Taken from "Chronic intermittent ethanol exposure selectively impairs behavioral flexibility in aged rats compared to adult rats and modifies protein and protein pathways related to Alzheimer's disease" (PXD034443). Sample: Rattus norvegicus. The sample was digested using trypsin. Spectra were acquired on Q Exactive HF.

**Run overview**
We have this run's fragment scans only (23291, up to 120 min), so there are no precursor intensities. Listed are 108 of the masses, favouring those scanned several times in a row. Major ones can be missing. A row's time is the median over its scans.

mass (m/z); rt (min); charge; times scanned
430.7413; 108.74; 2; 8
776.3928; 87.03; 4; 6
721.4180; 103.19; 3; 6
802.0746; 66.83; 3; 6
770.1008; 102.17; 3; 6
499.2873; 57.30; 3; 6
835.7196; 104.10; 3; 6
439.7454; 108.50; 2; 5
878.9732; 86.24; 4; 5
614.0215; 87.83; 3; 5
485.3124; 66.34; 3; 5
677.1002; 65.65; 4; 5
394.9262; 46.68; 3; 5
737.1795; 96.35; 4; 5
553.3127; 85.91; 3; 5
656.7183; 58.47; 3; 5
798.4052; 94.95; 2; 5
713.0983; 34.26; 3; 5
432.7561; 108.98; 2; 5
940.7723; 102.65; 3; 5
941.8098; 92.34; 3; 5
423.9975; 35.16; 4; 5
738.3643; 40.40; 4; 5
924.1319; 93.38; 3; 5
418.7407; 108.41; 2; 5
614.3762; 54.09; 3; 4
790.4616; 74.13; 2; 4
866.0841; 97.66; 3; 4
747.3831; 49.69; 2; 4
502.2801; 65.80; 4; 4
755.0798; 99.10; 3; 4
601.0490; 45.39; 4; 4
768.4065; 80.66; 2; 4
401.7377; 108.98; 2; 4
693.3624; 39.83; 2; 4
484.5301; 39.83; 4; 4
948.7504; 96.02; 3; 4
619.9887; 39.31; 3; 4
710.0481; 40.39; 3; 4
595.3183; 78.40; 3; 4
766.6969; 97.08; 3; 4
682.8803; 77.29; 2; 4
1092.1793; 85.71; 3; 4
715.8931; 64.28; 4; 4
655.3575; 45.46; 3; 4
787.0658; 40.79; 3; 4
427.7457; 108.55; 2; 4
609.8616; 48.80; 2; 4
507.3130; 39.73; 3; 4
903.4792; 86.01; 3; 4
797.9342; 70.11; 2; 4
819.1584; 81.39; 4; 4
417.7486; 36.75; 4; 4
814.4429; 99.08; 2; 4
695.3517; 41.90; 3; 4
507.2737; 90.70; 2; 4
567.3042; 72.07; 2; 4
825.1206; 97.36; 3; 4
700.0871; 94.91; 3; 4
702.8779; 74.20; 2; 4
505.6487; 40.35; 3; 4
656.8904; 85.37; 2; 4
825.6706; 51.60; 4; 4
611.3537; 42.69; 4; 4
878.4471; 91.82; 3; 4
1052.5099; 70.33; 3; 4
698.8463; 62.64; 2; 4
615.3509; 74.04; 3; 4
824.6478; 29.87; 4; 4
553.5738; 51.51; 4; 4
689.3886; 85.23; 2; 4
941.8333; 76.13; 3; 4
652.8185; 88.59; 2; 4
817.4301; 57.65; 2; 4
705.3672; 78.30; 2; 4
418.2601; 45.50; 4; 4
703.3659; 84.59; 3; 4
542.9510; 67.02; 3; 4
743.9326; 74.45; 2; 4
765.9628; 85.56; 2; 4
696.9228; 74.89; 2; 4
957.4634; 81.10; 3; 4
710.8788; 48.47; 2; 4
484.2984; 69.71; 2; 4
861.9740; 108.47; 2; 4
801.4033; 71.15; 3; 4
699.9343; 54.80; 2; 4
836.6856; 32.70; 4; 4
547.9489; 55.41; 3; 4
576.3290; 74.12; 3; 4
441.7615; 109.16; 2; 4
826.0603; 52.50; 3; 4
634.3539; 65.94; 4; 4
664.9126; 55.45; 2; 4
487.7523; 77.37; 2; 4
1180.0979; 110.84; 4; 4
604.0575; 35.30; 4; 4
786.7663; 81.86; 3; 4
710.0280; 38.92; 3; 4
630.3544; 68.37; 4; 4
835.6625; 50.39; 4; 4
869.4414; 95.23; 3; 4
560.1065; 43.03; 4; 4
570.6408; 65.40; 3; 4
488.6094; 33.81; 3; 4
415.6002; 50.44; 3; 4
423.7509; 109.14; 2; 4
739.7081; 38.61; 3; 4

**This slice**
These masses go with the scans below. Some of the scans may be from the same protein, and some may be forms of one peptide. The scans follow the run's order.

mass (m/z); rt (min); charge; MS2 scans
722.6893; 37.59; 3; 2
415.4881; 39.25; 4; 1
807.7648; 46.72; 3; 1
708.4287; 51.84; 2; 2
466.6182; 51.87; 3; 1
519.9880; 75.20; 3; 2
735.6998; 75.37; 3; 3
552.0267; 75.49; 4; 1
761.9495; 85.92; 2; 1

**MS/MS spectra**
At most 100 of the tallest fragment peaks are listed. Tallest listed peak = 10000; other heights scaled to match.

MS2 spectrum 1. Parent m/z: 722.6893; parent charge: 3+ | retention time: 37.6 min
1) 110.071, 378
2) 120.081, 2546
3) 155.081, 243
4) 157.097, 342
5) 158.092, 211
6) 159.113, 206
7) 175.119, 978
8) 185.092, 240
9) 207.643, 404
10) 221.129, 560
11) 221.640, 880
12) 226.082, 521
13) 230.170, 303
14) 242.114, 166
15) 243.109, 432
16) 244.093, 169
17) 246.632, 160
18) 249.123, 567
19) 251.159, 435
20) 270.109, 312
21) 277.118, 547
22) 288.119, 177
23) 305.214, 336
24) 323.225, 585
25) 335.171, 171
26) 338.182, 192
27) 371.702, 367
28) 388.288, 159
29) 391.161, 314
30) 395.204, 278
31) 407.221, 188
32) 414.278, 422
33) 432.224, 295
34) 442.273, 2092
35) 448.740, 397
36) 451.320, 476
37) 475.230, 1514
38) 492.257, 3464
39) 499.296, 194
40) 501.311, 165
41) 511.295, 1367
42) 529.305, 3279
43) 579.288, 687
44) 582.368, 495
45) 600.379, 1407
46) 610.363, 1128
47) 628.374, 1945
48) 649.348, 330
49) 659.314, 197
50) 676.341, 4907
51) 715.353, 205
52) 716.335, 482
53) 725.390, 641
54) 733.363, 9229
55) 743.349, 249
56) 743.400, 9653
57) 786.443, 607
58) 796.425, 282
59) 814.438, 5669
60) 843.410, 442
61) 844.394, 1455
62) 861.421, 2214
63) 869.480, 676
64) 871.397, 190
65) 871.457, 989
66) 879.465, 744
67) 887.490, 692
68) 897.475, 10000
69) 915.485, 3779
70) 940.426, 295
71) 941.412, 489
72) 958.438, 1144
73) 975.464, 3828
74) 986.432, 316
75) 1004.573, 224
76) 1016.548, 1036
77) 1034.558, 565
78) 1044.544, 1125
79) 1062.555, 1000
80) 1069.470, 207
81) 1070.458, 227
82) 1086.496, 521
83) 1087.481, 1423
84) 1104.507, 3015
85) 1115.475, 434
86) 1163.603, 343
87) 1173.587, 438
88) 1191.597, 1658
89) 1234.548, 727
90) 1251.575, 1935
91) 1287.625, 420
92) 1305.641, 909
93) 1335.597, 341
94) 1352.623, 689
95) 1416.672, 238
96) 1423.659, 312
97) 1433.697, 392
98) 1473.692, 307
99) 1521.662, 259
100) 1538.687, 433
Peptide: [TMTpro]-HSVDATFENQGPSPGYR (99%)
Ions assigned: 110.071 is imm H; 120.081 is imm F; 155.081 is internal-GP; 157.097 is internal-PS-CO; 158.092 is y1-NH3+; 175.119 is y1+; 185.092 is internal-PS; 221.129 is internal-TF-CO; 221.640 is b1++; 226.082 is internal-EN-H2O; 242.114 is internal-GPS; 243.109 is internal-NQ; 244.093 is internal-EN; 246.632 is y4++; 249.123 is internal-TF; 270.109 is internal-DAT-H2O; 277.118 is internal-FE; 288.119 is internal-DAT; 305.214 is intact tag; 338.182 is y2+; 391.161 is internal-FEN; 395.204 is y3+; 414.278 is a1+; 442.273 is b1+; 475.230 is y4-NH3+; 492.257 is y4+; 501.311 is a2+; 511.295 is b2-H2O+; 529.305 is b2+; 579.288 is y5+; 600.379 is a3+; 610.363 is b3-H2O+; 628.374 is b3+; 659.314 is y6-NH3+; 676.341 is y6+; 715.353 is y7-H2O+; 716.335 is y7-NH3+; 725.390 is b4-H2O+; 733.363 is y7+; 743.400 is b4+; 786.443 is a5+; 796.425 is b5-H2O+; 814.438 is b5+; 843.410 is y8-H2O+; 844.394 is y8-NH3+; 861.421 is y8+; 887.490 is a6+; 897.475 is b6-H2O+; 915.485 is b6+; 958.438 is y9-NH3+; 975.464 is y9+; 1034.558 is a7+; 1044.544 is b7-H2O+; 1062.555 is b7+; 1086.496 is y10-H2O+; 1087.481 is y10-NH3+; 1104.507 is y10+; 1163.603 is a8+; 1173.587 is b8-H2O+; 1191.597 is b8+; 1234.548 is y11-NH3+; 1251.575 is y11+; 1287.625 is b9-H2O+; 1305.641 is b9+; 1335.597 is y12-NH3+; 1352.623 is y12+; 1416.672 is b10-NH3+; 1423.659 is y13+; 1433.697 is b10+; 1473.692 is b11-NH3+; 1521.662 is y14-NH3+; 1538.687 is y14+

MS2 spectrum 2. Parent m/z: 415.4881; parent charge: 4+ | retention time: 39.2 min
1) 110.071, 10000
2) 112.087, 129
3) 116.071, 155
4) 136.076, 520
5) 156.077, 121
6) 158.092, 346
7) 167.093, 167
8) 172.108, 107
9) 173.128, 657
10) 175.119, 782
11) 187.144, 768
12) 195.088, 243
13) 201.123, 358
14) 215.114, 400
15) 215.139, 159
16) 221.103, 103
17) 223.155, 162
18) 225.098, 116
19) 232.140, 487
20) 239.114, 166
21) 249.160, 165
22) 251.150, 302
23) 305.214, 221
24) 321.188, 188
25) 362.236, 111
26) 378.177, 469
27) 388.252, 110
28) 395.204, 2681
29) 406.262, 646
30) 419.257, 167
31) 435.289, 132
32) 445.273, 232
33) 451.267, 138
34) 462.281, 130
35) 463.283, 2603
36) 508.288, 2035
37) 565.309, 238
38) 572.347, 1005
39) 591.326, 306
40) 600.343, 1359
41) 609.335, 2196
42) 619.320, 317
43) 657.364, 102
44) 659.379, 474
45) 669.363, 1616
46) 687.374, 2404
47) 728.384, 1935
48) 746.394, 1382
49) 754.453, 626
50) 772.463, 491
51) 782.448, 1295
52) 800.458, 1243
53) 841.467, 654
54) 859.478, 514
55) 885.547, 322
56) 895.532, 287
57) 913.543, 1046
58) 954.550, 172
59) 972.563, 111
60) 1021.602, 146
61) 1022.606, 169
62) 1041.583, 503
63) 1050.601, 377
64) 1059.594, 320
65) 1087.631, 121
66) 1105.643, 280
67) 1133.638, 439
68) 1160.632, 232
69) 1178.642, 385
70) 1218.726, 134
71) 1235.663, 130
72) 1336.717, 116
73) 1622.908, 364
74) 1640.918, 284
Peptide: [TMTpro]-TGHSLLHTLYGR (99%)
Ions assigned: 110.071 is imm H; 112.087 is imm R-NH3; 136.076 is imm Y; 158.092 is y1-NH3+; 167.093 is internal-GH-CO; 173.128 is internal-SL-CO; 175.119 is y1+; 187.144 is internal-TL-CO; 195.088 is internal-GH; 201.123 is internal-SL; 215.114 is y2-NH3+; 215.139 is internal-TL; 221.103 is internal-HT-H2O; 223.155 is internal-LH-CO; 225.098 is internal-HS; 232.140 is y2+; 239.114 is internal-HT; 251.150 is internal-LH; 305.214 is intact tag; 378.177 is y3-NH3+; 395.204 is y3+; 406.262 is b1+; 435.289 is a2+; 445.273 is b2-H2O+; 451.267 is internal-HSLL; 463.283 is b2+; 508.288 is y4+; 572.347 is a3+; 591.326 is y5-H2O+; 600.343 is b3+; 609.335 is y5+; 659.379 is a4+; 669.363 is b4-H2O+; 687.374 is b4+; 728.384 is y6-H2O+; 746.394 is y6+; 772.463 is a5+; 782.448 is b5-H2O+; 800.458 is b5+; 841.467 is y7-H2O+; 859.478 is y7+; 885.547 is a6+; 895.532 is b6-H2O+; 913.543 is b6+; 954.550 is y8-H2O+; 972.563 is y8+; 1022.606 is a7+; 1041.583 is y9-H2O+; 1050.601 is b7+; 1059.594 is y9+; 1133.638 is b8-H2O+; 1178.642 is y10-H2O+; 1235.663 is y11-H2O+

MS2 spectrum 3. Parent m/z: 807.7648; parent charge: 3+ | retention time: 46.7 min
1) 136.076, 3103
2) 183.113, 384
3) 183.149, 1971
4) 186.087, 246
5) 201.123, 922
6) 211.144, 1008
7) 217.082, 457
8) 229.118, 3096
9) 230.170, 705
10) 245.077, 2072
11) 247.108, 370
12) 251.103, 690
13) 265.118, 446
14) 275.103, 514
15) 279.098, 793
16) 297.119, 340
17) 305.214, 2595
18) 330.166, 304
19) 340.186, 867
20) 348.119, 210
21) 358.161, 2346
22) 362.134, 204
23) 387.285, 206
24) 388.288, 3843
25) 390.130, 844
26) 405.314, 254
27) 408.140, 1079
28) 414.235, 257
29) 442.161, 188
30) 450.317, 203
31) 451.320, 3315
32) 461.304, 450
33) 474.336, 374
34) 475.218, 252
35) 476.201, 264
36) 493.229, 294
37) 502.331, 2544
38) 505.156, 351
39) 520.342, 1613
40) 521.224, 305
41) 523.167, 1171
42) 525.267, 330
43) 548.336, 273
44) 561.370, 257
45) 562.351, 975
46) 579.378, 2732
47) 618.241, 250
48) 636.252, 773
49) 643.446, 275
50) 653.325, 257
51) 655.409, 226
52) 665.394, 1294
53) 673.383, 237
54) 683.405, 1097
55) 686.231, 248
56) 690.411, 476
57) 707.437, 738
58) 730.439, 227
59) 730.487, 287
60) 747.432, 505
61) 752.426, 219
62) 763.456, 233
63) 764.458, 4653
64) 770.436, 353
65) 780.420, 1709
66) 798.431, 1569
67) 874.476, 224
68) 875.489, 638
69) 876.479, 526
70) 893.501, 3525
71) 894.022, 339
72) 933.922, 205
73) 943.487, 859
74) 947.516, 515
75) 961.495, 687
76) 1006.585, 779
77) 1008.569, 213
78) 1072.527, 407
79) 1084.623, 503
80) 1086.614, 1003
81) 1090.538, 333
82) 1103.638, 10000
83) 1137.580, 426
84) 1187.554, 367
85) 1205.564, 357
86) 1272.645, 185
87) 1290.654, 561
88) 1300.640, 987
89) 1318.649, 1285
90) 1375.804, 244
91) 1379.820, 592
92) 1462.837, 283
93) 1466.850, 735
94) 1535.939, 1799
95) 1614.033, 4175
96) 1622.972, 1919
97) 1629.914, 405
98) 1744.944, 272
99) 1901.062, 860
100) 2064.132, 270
Peptide: IDEYDYSK[TMTpro]PIEGQQK[TMTpro] (99%)
Ions assigned: 136.076 is imm Y; 183.149 is internal-PI-CO; 186.087 is internal-GQ; 201.123 is a2+; 211.144 is internal-PI; 217.082 is internal-DE-CO; 229.118 is b2+; 245.077 is internal-DE; 251.103 is internal-YS; 279.098 is internal-YD; 305.214 is intact tag; 330.166 is a3+; 340.186 is internal-PIE; 358.161 is b3+; 390.130 is internal-DEY-H2O; 408.140 is internal-DEY; 442.161 is internal-YDY; 451.320 is y1+; 493.229 is a4+; 502.331 is internal-SK[TMTpro]-H2O; 520.342 is internal-SK[TMTpro]; 521.224 is b4+; 523.167 is internal-DEYD; 525.267 is internal-PIEGQ; 561.370 is y2-H2O+; 562.351 is y2-NH3+; 579.378 is y2+; 618.241 is b5-H2O+; 636.252 is b5+; 643.446 is internal-K[TMTpro]PI; 653.325 is internal-PIEGQQ; 665.394 is internal-YSK[TMTpro]-H2O; 683.405 is internal-YSK[TMTpro]; 690.411 is y3-NH3+; 707.437 is y3+; 747.432 is y4-NH3+; 764.458 is y4+; 798.431 is internal-DYSK[TMTpro]; 875.489 is y5-H2O+; 876.479 is y5-NH3+; 893.501 is y5+; 1006.585 is y6+; 1086.614 is y7-NH3+; 1103.638 is y7+; 1290.654 is a8+; 1300.640 is b8-H2O+; 1318.649 is b8+; 1535.939 is y8+; 1622.972 is y9+; 1901.062 is y11+; 2064.132 is y12+

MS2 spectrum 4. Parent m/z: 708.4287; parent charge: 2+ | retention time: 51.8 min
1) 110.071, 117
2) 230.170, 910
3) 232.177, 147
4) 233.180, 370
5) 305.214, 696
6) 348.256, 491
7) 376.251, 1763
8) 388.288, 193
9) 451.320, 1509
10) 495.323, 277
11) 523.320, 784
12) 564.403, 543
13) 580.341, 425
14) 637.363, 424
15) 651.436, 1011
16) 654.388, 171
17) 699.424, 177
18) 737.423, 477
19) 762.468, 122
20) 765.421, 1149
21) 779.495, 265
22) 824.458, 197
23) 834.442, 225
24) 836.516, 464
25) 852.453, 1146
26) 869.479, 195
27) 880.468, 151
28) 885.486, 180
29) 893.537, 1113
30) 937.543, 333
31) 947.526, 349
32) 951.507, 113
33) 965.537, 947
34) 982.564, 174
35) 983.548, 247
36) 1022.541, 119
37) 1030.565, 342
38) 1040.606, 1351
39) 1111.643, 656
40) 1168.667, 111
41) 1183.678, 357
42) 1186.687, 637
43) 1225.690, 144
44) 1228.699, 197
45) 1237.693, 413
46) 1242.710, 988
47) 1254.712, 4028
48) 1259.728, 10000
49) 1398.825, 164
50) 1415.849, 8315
Peptide: [TMTpro]-AFGGQSLK[TMTpro] (99%)
Ions assigned: 305.214 is intact tag; 348.256 is a1+; 376.251 is b1+; 451.320 is y1+; 495.323 is a2+; 523.320 is b2+; 564.403 is y2+; 580.341 is b3+; 637.363 is b4+; 651.436 is y3+; 699.424 is prec-H2O++; 737.423 is a5+; 762.468 is y4-NH3+; 765.421 is b5+; 779.495 is y4+; 824.458 is a6+; 834.442 is b6-H2O+; 836.516 is y5+; 852.453 is b6+; 893.537 is y6+; 937.543 is a7+; 947.526 is b7-H2O+; 965.537 is b7+; 1040.606 is y7+; 1415.849 is prec+

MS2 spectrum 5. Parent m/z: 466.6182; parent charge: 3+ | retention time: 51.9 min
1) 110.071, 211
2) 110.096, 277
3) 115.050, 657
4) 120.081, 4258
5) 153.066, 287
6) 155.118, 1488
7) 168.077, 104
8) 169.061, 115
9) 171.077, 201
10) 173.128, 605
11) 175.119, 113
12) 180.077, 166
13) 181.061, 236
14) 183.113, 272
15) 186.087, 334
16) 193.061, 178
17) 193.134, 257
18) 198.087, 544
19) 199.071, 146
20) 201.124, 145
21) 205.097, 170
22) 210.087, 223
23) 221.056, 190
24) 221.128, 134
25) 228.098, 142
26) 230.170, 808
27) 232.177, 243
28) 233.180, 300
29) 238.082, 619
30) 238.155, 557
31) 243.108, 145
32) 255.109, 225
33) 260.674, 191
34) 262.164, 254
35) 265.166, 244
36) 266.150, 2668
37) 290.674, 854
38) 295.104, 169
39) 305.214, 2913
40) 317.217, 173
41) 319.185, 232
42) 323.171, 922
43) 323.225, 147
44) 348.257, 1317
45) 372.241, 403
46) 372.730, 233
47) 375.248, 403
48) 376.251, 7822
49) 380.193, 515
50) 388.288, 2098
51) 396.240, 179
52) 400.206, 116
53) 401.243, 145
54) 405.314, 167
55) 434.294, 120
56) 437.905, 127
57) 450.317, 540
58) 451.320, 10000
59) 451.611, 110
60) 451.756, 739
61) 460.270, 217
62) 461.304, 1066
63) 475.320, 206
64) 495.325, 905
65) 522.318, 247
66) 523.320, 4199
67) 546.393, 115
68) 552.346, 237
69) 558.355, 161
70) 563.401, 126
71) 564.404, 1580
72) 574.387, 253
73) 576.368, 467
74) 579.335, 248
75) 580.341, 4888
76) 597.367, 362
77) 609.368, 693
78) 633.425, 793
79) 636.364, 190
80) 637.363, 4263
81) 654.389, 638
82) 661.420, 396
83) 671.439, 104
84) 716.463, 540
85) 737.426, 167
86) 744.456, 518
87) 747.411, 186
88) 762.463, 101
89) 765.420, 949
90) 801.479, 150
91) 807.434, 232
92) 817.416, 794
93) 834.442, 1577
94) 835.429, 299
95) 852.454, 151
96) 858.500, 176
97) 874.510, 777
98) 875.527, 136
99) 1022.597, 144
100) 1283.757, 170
Relative to scan 4, this peptide measures about 18.01 Da lighter. The peaks in common include that scan's b1+, b2+, b3+, b4+, b5+, y1+ and y2+. Moved by the same mass: scan 4's b6+ to 834.442, y3+ to 633.425, y6+ to 875.527, y7+ to 1022.597.
Peptide: [TMTpro]-AFGGQS[Dehydrated]LK[TMTpro] (90%)
Ions assigned: 115.050 is internal-GG; 120.081 is imm F; 155.118 is internal-S[Dehydrated]L-CO; 180.077 is internal-QS[Dehydrated]-H2O; 183.113 is internal-S[Dehydrated]L; 186.087 is internal-GQ; 198.087 is internal-QS[Dehydrated]; 205.097 is internal-FG; 243.108 is internal-GGQ; 255.109 is internal-GQS[Dehydrated]; 305.214 is intact tag; 317.217 is y3++; 348.257 is a1+; 372.241 is y4-H2O++; 372.730 is y4-NH3++; 376.251 is b1+; 401.243 is y5-NH3++; 434.294 is y1-NH3+; 451.320 is y1+; 495.325 is a2+; 523.320 is b2+; 546.393 is y2-H2O+; 552.346 is a3+; 564.404 is y2+; 580.341 is b3+; 609.368 is a4+; 633.425 is y3+; 637.363 is b4+; 737.426 is a5+; 744.456 is y4-NH3+; 747.411 is b5-H2O+; 765.420 is b5+; 801.479 is y5-NH3+; 817.416 is b6-NH3+; 834.442 is b6+; 858.500 is y6-NH3+; 875.527 is y6+; 1022.597 is y7+

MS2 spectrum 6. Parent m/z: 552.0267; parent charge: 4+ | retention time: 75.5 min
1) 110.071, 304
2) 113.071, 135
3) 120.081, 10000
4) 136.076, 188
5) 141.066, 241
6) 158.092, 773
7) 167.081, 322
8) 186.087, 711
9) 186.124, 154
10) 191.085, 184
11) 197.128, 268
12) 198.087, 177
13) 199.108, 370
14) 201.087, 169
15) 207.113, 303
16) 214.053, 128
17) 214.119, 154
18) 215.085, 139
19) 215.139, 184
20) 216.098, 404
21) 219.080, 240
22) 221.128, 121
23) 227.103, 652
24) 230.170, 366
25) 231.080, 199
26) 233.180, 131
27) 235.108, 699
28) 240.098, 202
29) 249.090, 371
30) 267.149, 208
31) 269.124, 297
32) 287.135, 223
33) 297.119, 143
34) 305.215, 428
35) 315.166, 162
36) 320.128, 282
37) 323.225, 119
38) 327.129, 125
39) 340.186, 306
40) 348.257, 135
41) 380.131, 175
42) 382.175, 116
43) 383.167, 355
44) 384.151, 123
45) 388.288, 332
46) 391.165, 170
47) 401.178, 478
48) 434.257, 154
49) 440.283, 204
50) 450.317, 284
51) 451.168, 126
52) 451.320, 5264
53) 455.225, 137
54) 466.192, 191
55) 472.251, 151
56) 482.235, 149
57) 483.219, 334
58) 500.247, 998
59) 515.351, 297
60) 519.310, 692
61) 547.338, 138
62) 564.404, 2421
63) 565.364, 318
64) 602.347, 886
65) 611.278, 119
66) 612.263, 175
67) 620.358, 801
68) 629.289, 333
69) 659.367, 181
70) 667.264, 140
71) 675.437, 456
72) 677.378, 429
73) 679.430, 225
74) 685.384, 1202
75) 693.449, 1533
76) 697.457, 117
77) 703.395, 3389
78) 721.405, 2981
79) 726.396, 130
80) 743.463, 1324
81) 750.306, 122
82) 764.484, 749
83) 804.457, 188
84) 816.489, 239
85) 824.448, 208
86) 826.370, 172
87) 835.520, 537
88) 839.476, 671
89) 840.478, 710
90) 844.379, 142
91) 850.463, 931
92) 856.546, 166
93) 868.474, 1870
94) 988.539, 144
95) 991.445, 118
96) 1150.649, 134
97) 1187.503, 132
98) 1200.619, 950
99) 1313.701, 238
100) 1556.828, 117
Peptide: NATNVEQSFM[Oxidation]TMAAEIK[TMTpro] (85%) / NATNVEQSFMTM[Oxidation]AAEIK[TMTpro] (10%)
Ions assigned, assuming the first: 120.081 is imm F; 158.092 is a2+; 186.087 is b2+; 186.124 is internal-NV-CO; 198.087 is internal-TN-H2O; 201.087 is internal-AE; 207.113 is internal-SF-CO; 214.119 is internal-NV; 216.098 is internal-TN; 231.080 is internal-M[Oxidation]T-H2O; 235.108 is internal-SF; 249.090 is internal-M[Oxidation]T; 269.124 is b3-H2O+; 287.135 is b3+; 305.215 is intact tag; 315.166 is internal-TNV; 380.131 is internal-M[Oxidation]TM; 383.167 is b4-H2O+; 384.151 is b4-NH3+; 401.178 is b4+; 451.168 is internal-M[Oxidation]TMA; 451.320 is y1+; 472.251 is a5+; 482.235 is b5-H2O+; 483.219 is b5-NH3+; 500.247 is b5+; 564.404 is y2+; 611.278 is b6-H2O+; 612.263 is b6-NH3+; 629.289 is b6+; 675.437 is y3-H2O+; 693.449 is y3+; 764.484 is y4+; 826.370 is b8-H2O+; 835.520 is y5+; 844.379 is b8+; 991.445 is b9+; 1150.649 is y8-CH4SO+

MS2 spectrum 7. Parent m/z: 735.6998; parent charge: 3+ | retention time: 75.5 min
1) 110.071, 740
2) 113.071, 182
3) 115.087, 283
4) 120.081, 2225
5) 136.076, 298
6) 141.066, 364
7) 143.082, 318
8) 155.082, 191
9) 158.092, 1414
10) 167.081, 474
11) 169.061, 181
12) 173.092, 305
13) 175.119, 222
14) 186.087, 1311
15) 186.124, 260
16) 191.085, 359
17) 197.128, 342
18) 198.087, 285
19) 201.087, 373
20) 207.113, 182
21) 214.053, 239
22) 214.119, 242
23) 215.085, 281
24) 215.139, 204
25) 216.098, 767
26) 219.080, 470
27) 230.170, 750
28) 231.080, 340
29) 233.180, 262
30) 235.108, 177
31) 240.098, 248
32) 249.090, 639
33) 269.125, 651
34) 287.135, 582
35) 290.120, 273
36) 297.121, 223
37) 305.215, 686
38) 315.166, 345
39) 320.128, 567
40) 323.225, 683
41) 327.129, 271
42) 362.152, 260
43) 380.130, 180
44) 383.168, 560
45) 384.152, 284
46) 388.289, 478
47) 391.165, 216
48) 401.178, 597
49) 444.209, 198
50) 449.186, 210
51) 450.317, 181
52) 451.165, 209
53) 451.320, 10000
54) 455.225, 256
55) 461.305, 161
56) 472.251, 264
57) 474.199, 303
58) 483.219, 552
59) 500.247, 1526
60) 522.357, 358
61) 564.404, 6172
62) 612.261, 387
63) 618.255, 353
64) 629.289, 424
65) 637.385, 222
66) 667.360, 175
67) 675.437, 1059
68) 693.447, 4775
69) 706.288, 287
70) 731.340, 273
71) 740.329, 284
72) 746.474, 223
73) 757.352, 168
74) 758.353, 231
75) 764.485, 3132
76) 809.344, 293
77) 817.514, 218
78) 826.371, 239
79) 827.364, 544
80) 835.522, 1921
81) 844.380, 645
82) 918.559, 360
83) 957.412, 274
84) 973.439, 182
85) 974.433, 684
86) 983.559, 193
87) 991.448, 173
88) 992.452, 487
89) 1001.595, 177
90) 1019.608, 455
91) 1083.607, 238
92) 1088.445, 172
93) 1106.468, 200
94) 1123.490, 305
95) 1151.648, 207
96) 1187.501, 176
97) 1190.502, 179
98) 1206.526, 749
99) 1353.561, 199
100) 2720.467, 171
Same neutral mass as scan 6, at another charge and at about the same time. A modification may sit on another residue here, which would move the fragments between the two sites. Shared peaks include scan 6's b6+, b8+, b9+, y1+, y2+, y3+, y4+ and y5+.
Peptide: NATNVEQSFMTM[Oxidation]AAEIK[TMTpro] (55%) / NATNVEQSFM[Oxidation]TMAAEIK[TMTpro] (45%)
Ions assigned, assuming the first: 115.087 is internal-AA-CO; 120.081 is imm F; 143.082 is internal-AA; 155.082 is internal-AT-H2O; 158.092 is a2+; 169.061 is b2-NH3+; 173.092 is internal-AT; 186.087 is b2+; 186.124 is internal-NV-CO; 191.085 is internal-M[Oxidation]A-CO; 198.087 is internal-TN-H2O; 201.087 is internal-AE; 207.113 is internal-SF-CO; 214.119 is internal-NV; 216.098 is internal-TN; 219.080 is internal-M[Oxidation]A; 231.080 is internal-TM[Oxidation]-H2O; 235.108 is internal-SF; 249.090 is internal-TM[Oxidation]; 269.125 is b3-H2O+; 287.135 is b3+; 290.120 is internal-M[Oxidation]AA; 305.215 is intact tag; 315.166 is internal-TNV; 320.128 is internal-TM[Oxidation]A; 380.130 is internal-MTM[Oxidation]; 383.168 is b4-H2O+; 384.152 is b4-NH3+; 391.165 is internal-TM[Oxidation]AA; 401.178 is b4+; 444.209 is internal-TNVE; 451.165 is internal-MTM[Oxidation]A; 451.320 is y1+; 472.251 is a5+; 483.219 is b5-NH3+; 500.247 is b5+; 564.404 is y2+; 612.261 is b6-NH3+; 629.289 is b6+; 675.437 is y3-H2O+; 693.447 is y3+; 740.329 is b7-NH3+; 746.474 is y4-H2O+; 757.352 is b7+; 764.485 is y4+; 817.514 is y5-H2O+; 826.371 is b8-H2O+; 835.522 is y5+; 844.380 is b8+; 918.559 is y6-CH4SO+; 973.439 is b9-H2O+; 991.448 is b9+; 1019.608 is y7-CH4SO+; 1083.607 is y7+

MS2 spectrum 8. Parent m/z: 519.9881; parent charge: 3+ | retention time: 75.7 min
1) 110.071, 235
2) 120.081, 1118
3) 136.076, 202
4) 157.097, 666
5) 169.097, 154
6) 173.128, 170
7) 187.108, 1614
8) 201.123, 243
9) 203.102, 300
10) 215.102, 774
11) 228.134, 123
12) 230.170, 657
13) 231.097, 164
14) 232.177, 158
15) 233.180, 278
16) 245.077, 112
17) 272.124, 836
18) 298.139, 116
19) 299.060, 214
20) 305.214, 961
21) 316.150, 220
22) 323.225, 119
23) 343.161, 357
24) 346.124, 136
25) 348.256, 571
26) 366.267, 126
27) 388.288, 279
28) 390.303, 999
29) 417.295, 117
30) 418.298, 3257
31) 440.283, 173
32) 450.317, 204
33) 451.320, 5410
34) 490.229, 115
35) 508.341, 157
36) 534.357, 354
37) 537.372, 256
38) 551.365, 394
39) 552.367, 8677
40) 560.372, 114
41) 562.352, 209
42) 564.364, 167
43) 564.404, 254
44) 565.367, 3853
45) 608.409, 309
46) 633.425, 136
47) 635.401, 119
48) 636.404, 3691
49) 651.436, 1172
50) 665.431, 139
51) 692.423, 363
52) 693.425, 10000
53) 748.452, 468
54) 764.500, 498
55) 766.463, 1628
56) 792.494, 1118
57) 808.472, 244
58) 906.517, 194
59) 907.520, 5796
Peptide: [TMTpro]-IFAGVDVTK[TMTpro] (99%)
Ions assigned: 120.081 is imm F; 157.097 is internal-GV; 173.128 is internal-VT-CO; 187.108 is internal-VD-CO; 201.123 is internal-VT; 215.102 is internal-VD; 228.134 is internal-AGV; 272.124 is internal-GVD; 298.139 is internal-DVT-H2O; 305.214 is intact tag; 316.150 is internal-DVT; 343.161 is internal-AGVD; 390.303 is a1+; 418.298 is b1+; 451.320 is y1+; 534.357 is y2-H2O+; 537.372 is a2+; 552.367 is y2+; 565.367 is b2+; 608.409 is a3+; 633.425 is y3-H2O+; 636.404 is b3+; 651.436 is y3+; 665.431 is a4+; 693.425 is b4+; 748.452 is y4-H2O+; 764.500 is a5+; 766.463 is y4+; 792.494 is b5+; 907.520 is b6+

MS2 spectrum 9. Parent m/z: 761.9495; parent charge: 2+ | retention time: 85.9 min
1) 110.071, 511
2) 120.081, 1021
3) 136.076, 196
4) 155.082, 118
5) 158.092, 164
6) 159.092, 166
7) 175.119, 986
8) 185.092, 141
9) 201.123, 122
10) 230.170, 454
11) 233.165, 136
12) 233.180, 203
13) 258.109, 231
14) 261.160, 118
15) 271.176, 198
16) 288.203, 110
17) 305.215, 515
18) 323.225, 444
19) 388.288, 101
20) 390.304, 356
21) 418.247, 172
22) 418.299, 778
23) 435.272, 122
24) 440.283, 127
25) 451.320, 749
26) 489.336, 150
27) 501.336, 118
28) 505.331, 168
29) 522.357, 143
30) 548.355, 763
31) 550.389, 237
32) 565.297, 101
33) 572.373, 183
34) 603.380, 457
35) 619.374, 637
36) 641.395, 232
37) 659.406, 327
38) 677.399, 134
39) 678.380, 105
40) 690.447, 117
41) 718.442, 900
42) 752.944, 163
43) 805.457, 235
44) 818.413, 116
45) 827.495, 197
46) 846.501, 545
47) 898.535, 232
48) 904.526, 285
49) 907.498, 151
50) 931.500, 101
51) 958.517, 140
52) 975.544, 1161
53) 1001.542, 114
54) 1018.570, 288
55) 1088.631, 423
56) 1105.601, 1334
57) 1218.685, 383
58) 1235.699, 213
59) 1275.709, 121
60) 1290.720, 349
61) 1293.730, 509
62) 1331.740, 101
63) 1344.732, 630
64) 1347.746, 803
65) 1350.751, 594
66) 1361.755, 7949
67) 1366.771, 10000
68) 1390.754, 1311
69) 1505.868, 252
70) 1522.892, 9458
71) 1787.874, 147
Peptide: [TMTpro]-LSNVQELFLR (99%)
Ions assigned: 120.081 is imm F; 158.092 is y1-NH3+; 175.119 is y1+; 271.176 is y2-NH3+; 288.203 is y2+; 305.215 is intact tag; 390.304 is a1+; 418.247 is y3-NH3+; 418.299 is b1+; 435.272 is y3+; 505.331 is b2+; 548.355 is y4+; 619.374 is b3+; 677.399 is y5+; 690.447 is a4+; 718.442 is b4+; 752.944 is prec-H2O++; 805.457 is y6+; 846.501 is b5+; 904.526 is y7+; 958.517 is b6-NH3+; 975.544 is b6+; 1001.542 is y8-NH3+; 1018.570 is y8+; 1088.631 is b7+; 1105.601 is y9+; 1235.699 is b8+; 1522.892 is prec+

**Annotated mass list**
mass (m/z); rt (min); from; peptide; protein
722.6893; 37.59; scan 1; [TMTpro]-HSVDATFENQGPSPGYR; Cacna1a
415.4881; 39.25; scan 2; [TMTpro]-TGHSLLHTLYGR; Sdha
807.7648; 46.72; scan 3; IDEYDYSK[TMTpro]PIEGQQK[TMTpro]; Sdha
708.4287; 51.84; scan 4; [TMTpro]-AFGGQSLK[TMTpro]; Sdha
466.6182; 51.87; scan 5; [TMTpro]-AFGGQS[Dehydrated]LK[TMTpro]; Sdha
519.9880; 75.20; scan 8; [TMTpro]-IFAGVDVTK[TMTpro]; Sdha
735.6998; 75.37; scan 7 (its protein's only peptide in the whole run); NATNVEQSFMTM[Oxidation]AAEIK[TMTpro] (site uncertain); Rab1A (rests on one peptide)
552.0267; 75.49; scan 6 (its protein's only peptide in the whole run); NATNVEQSFM[Oxidation]TMAAEIK[TMTpro] (site uncertain); Rab1A (rests on one peptide)
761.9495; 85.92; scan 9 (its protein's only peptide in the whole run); [TMTpro]-LSNVQELFLR; Slitrk1 (rests on one peptide)

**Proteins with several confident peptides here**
- Scans 2, 3, 4, 5 and 8: 4 peptides of Succinate dehydrogenase [ubiquinone] flavoprotein subunit, mitochondrial (Sdha, Q920L2). These scans cover residues 164-171, 188-199, 381-389 and 593-607 of its 656 residues.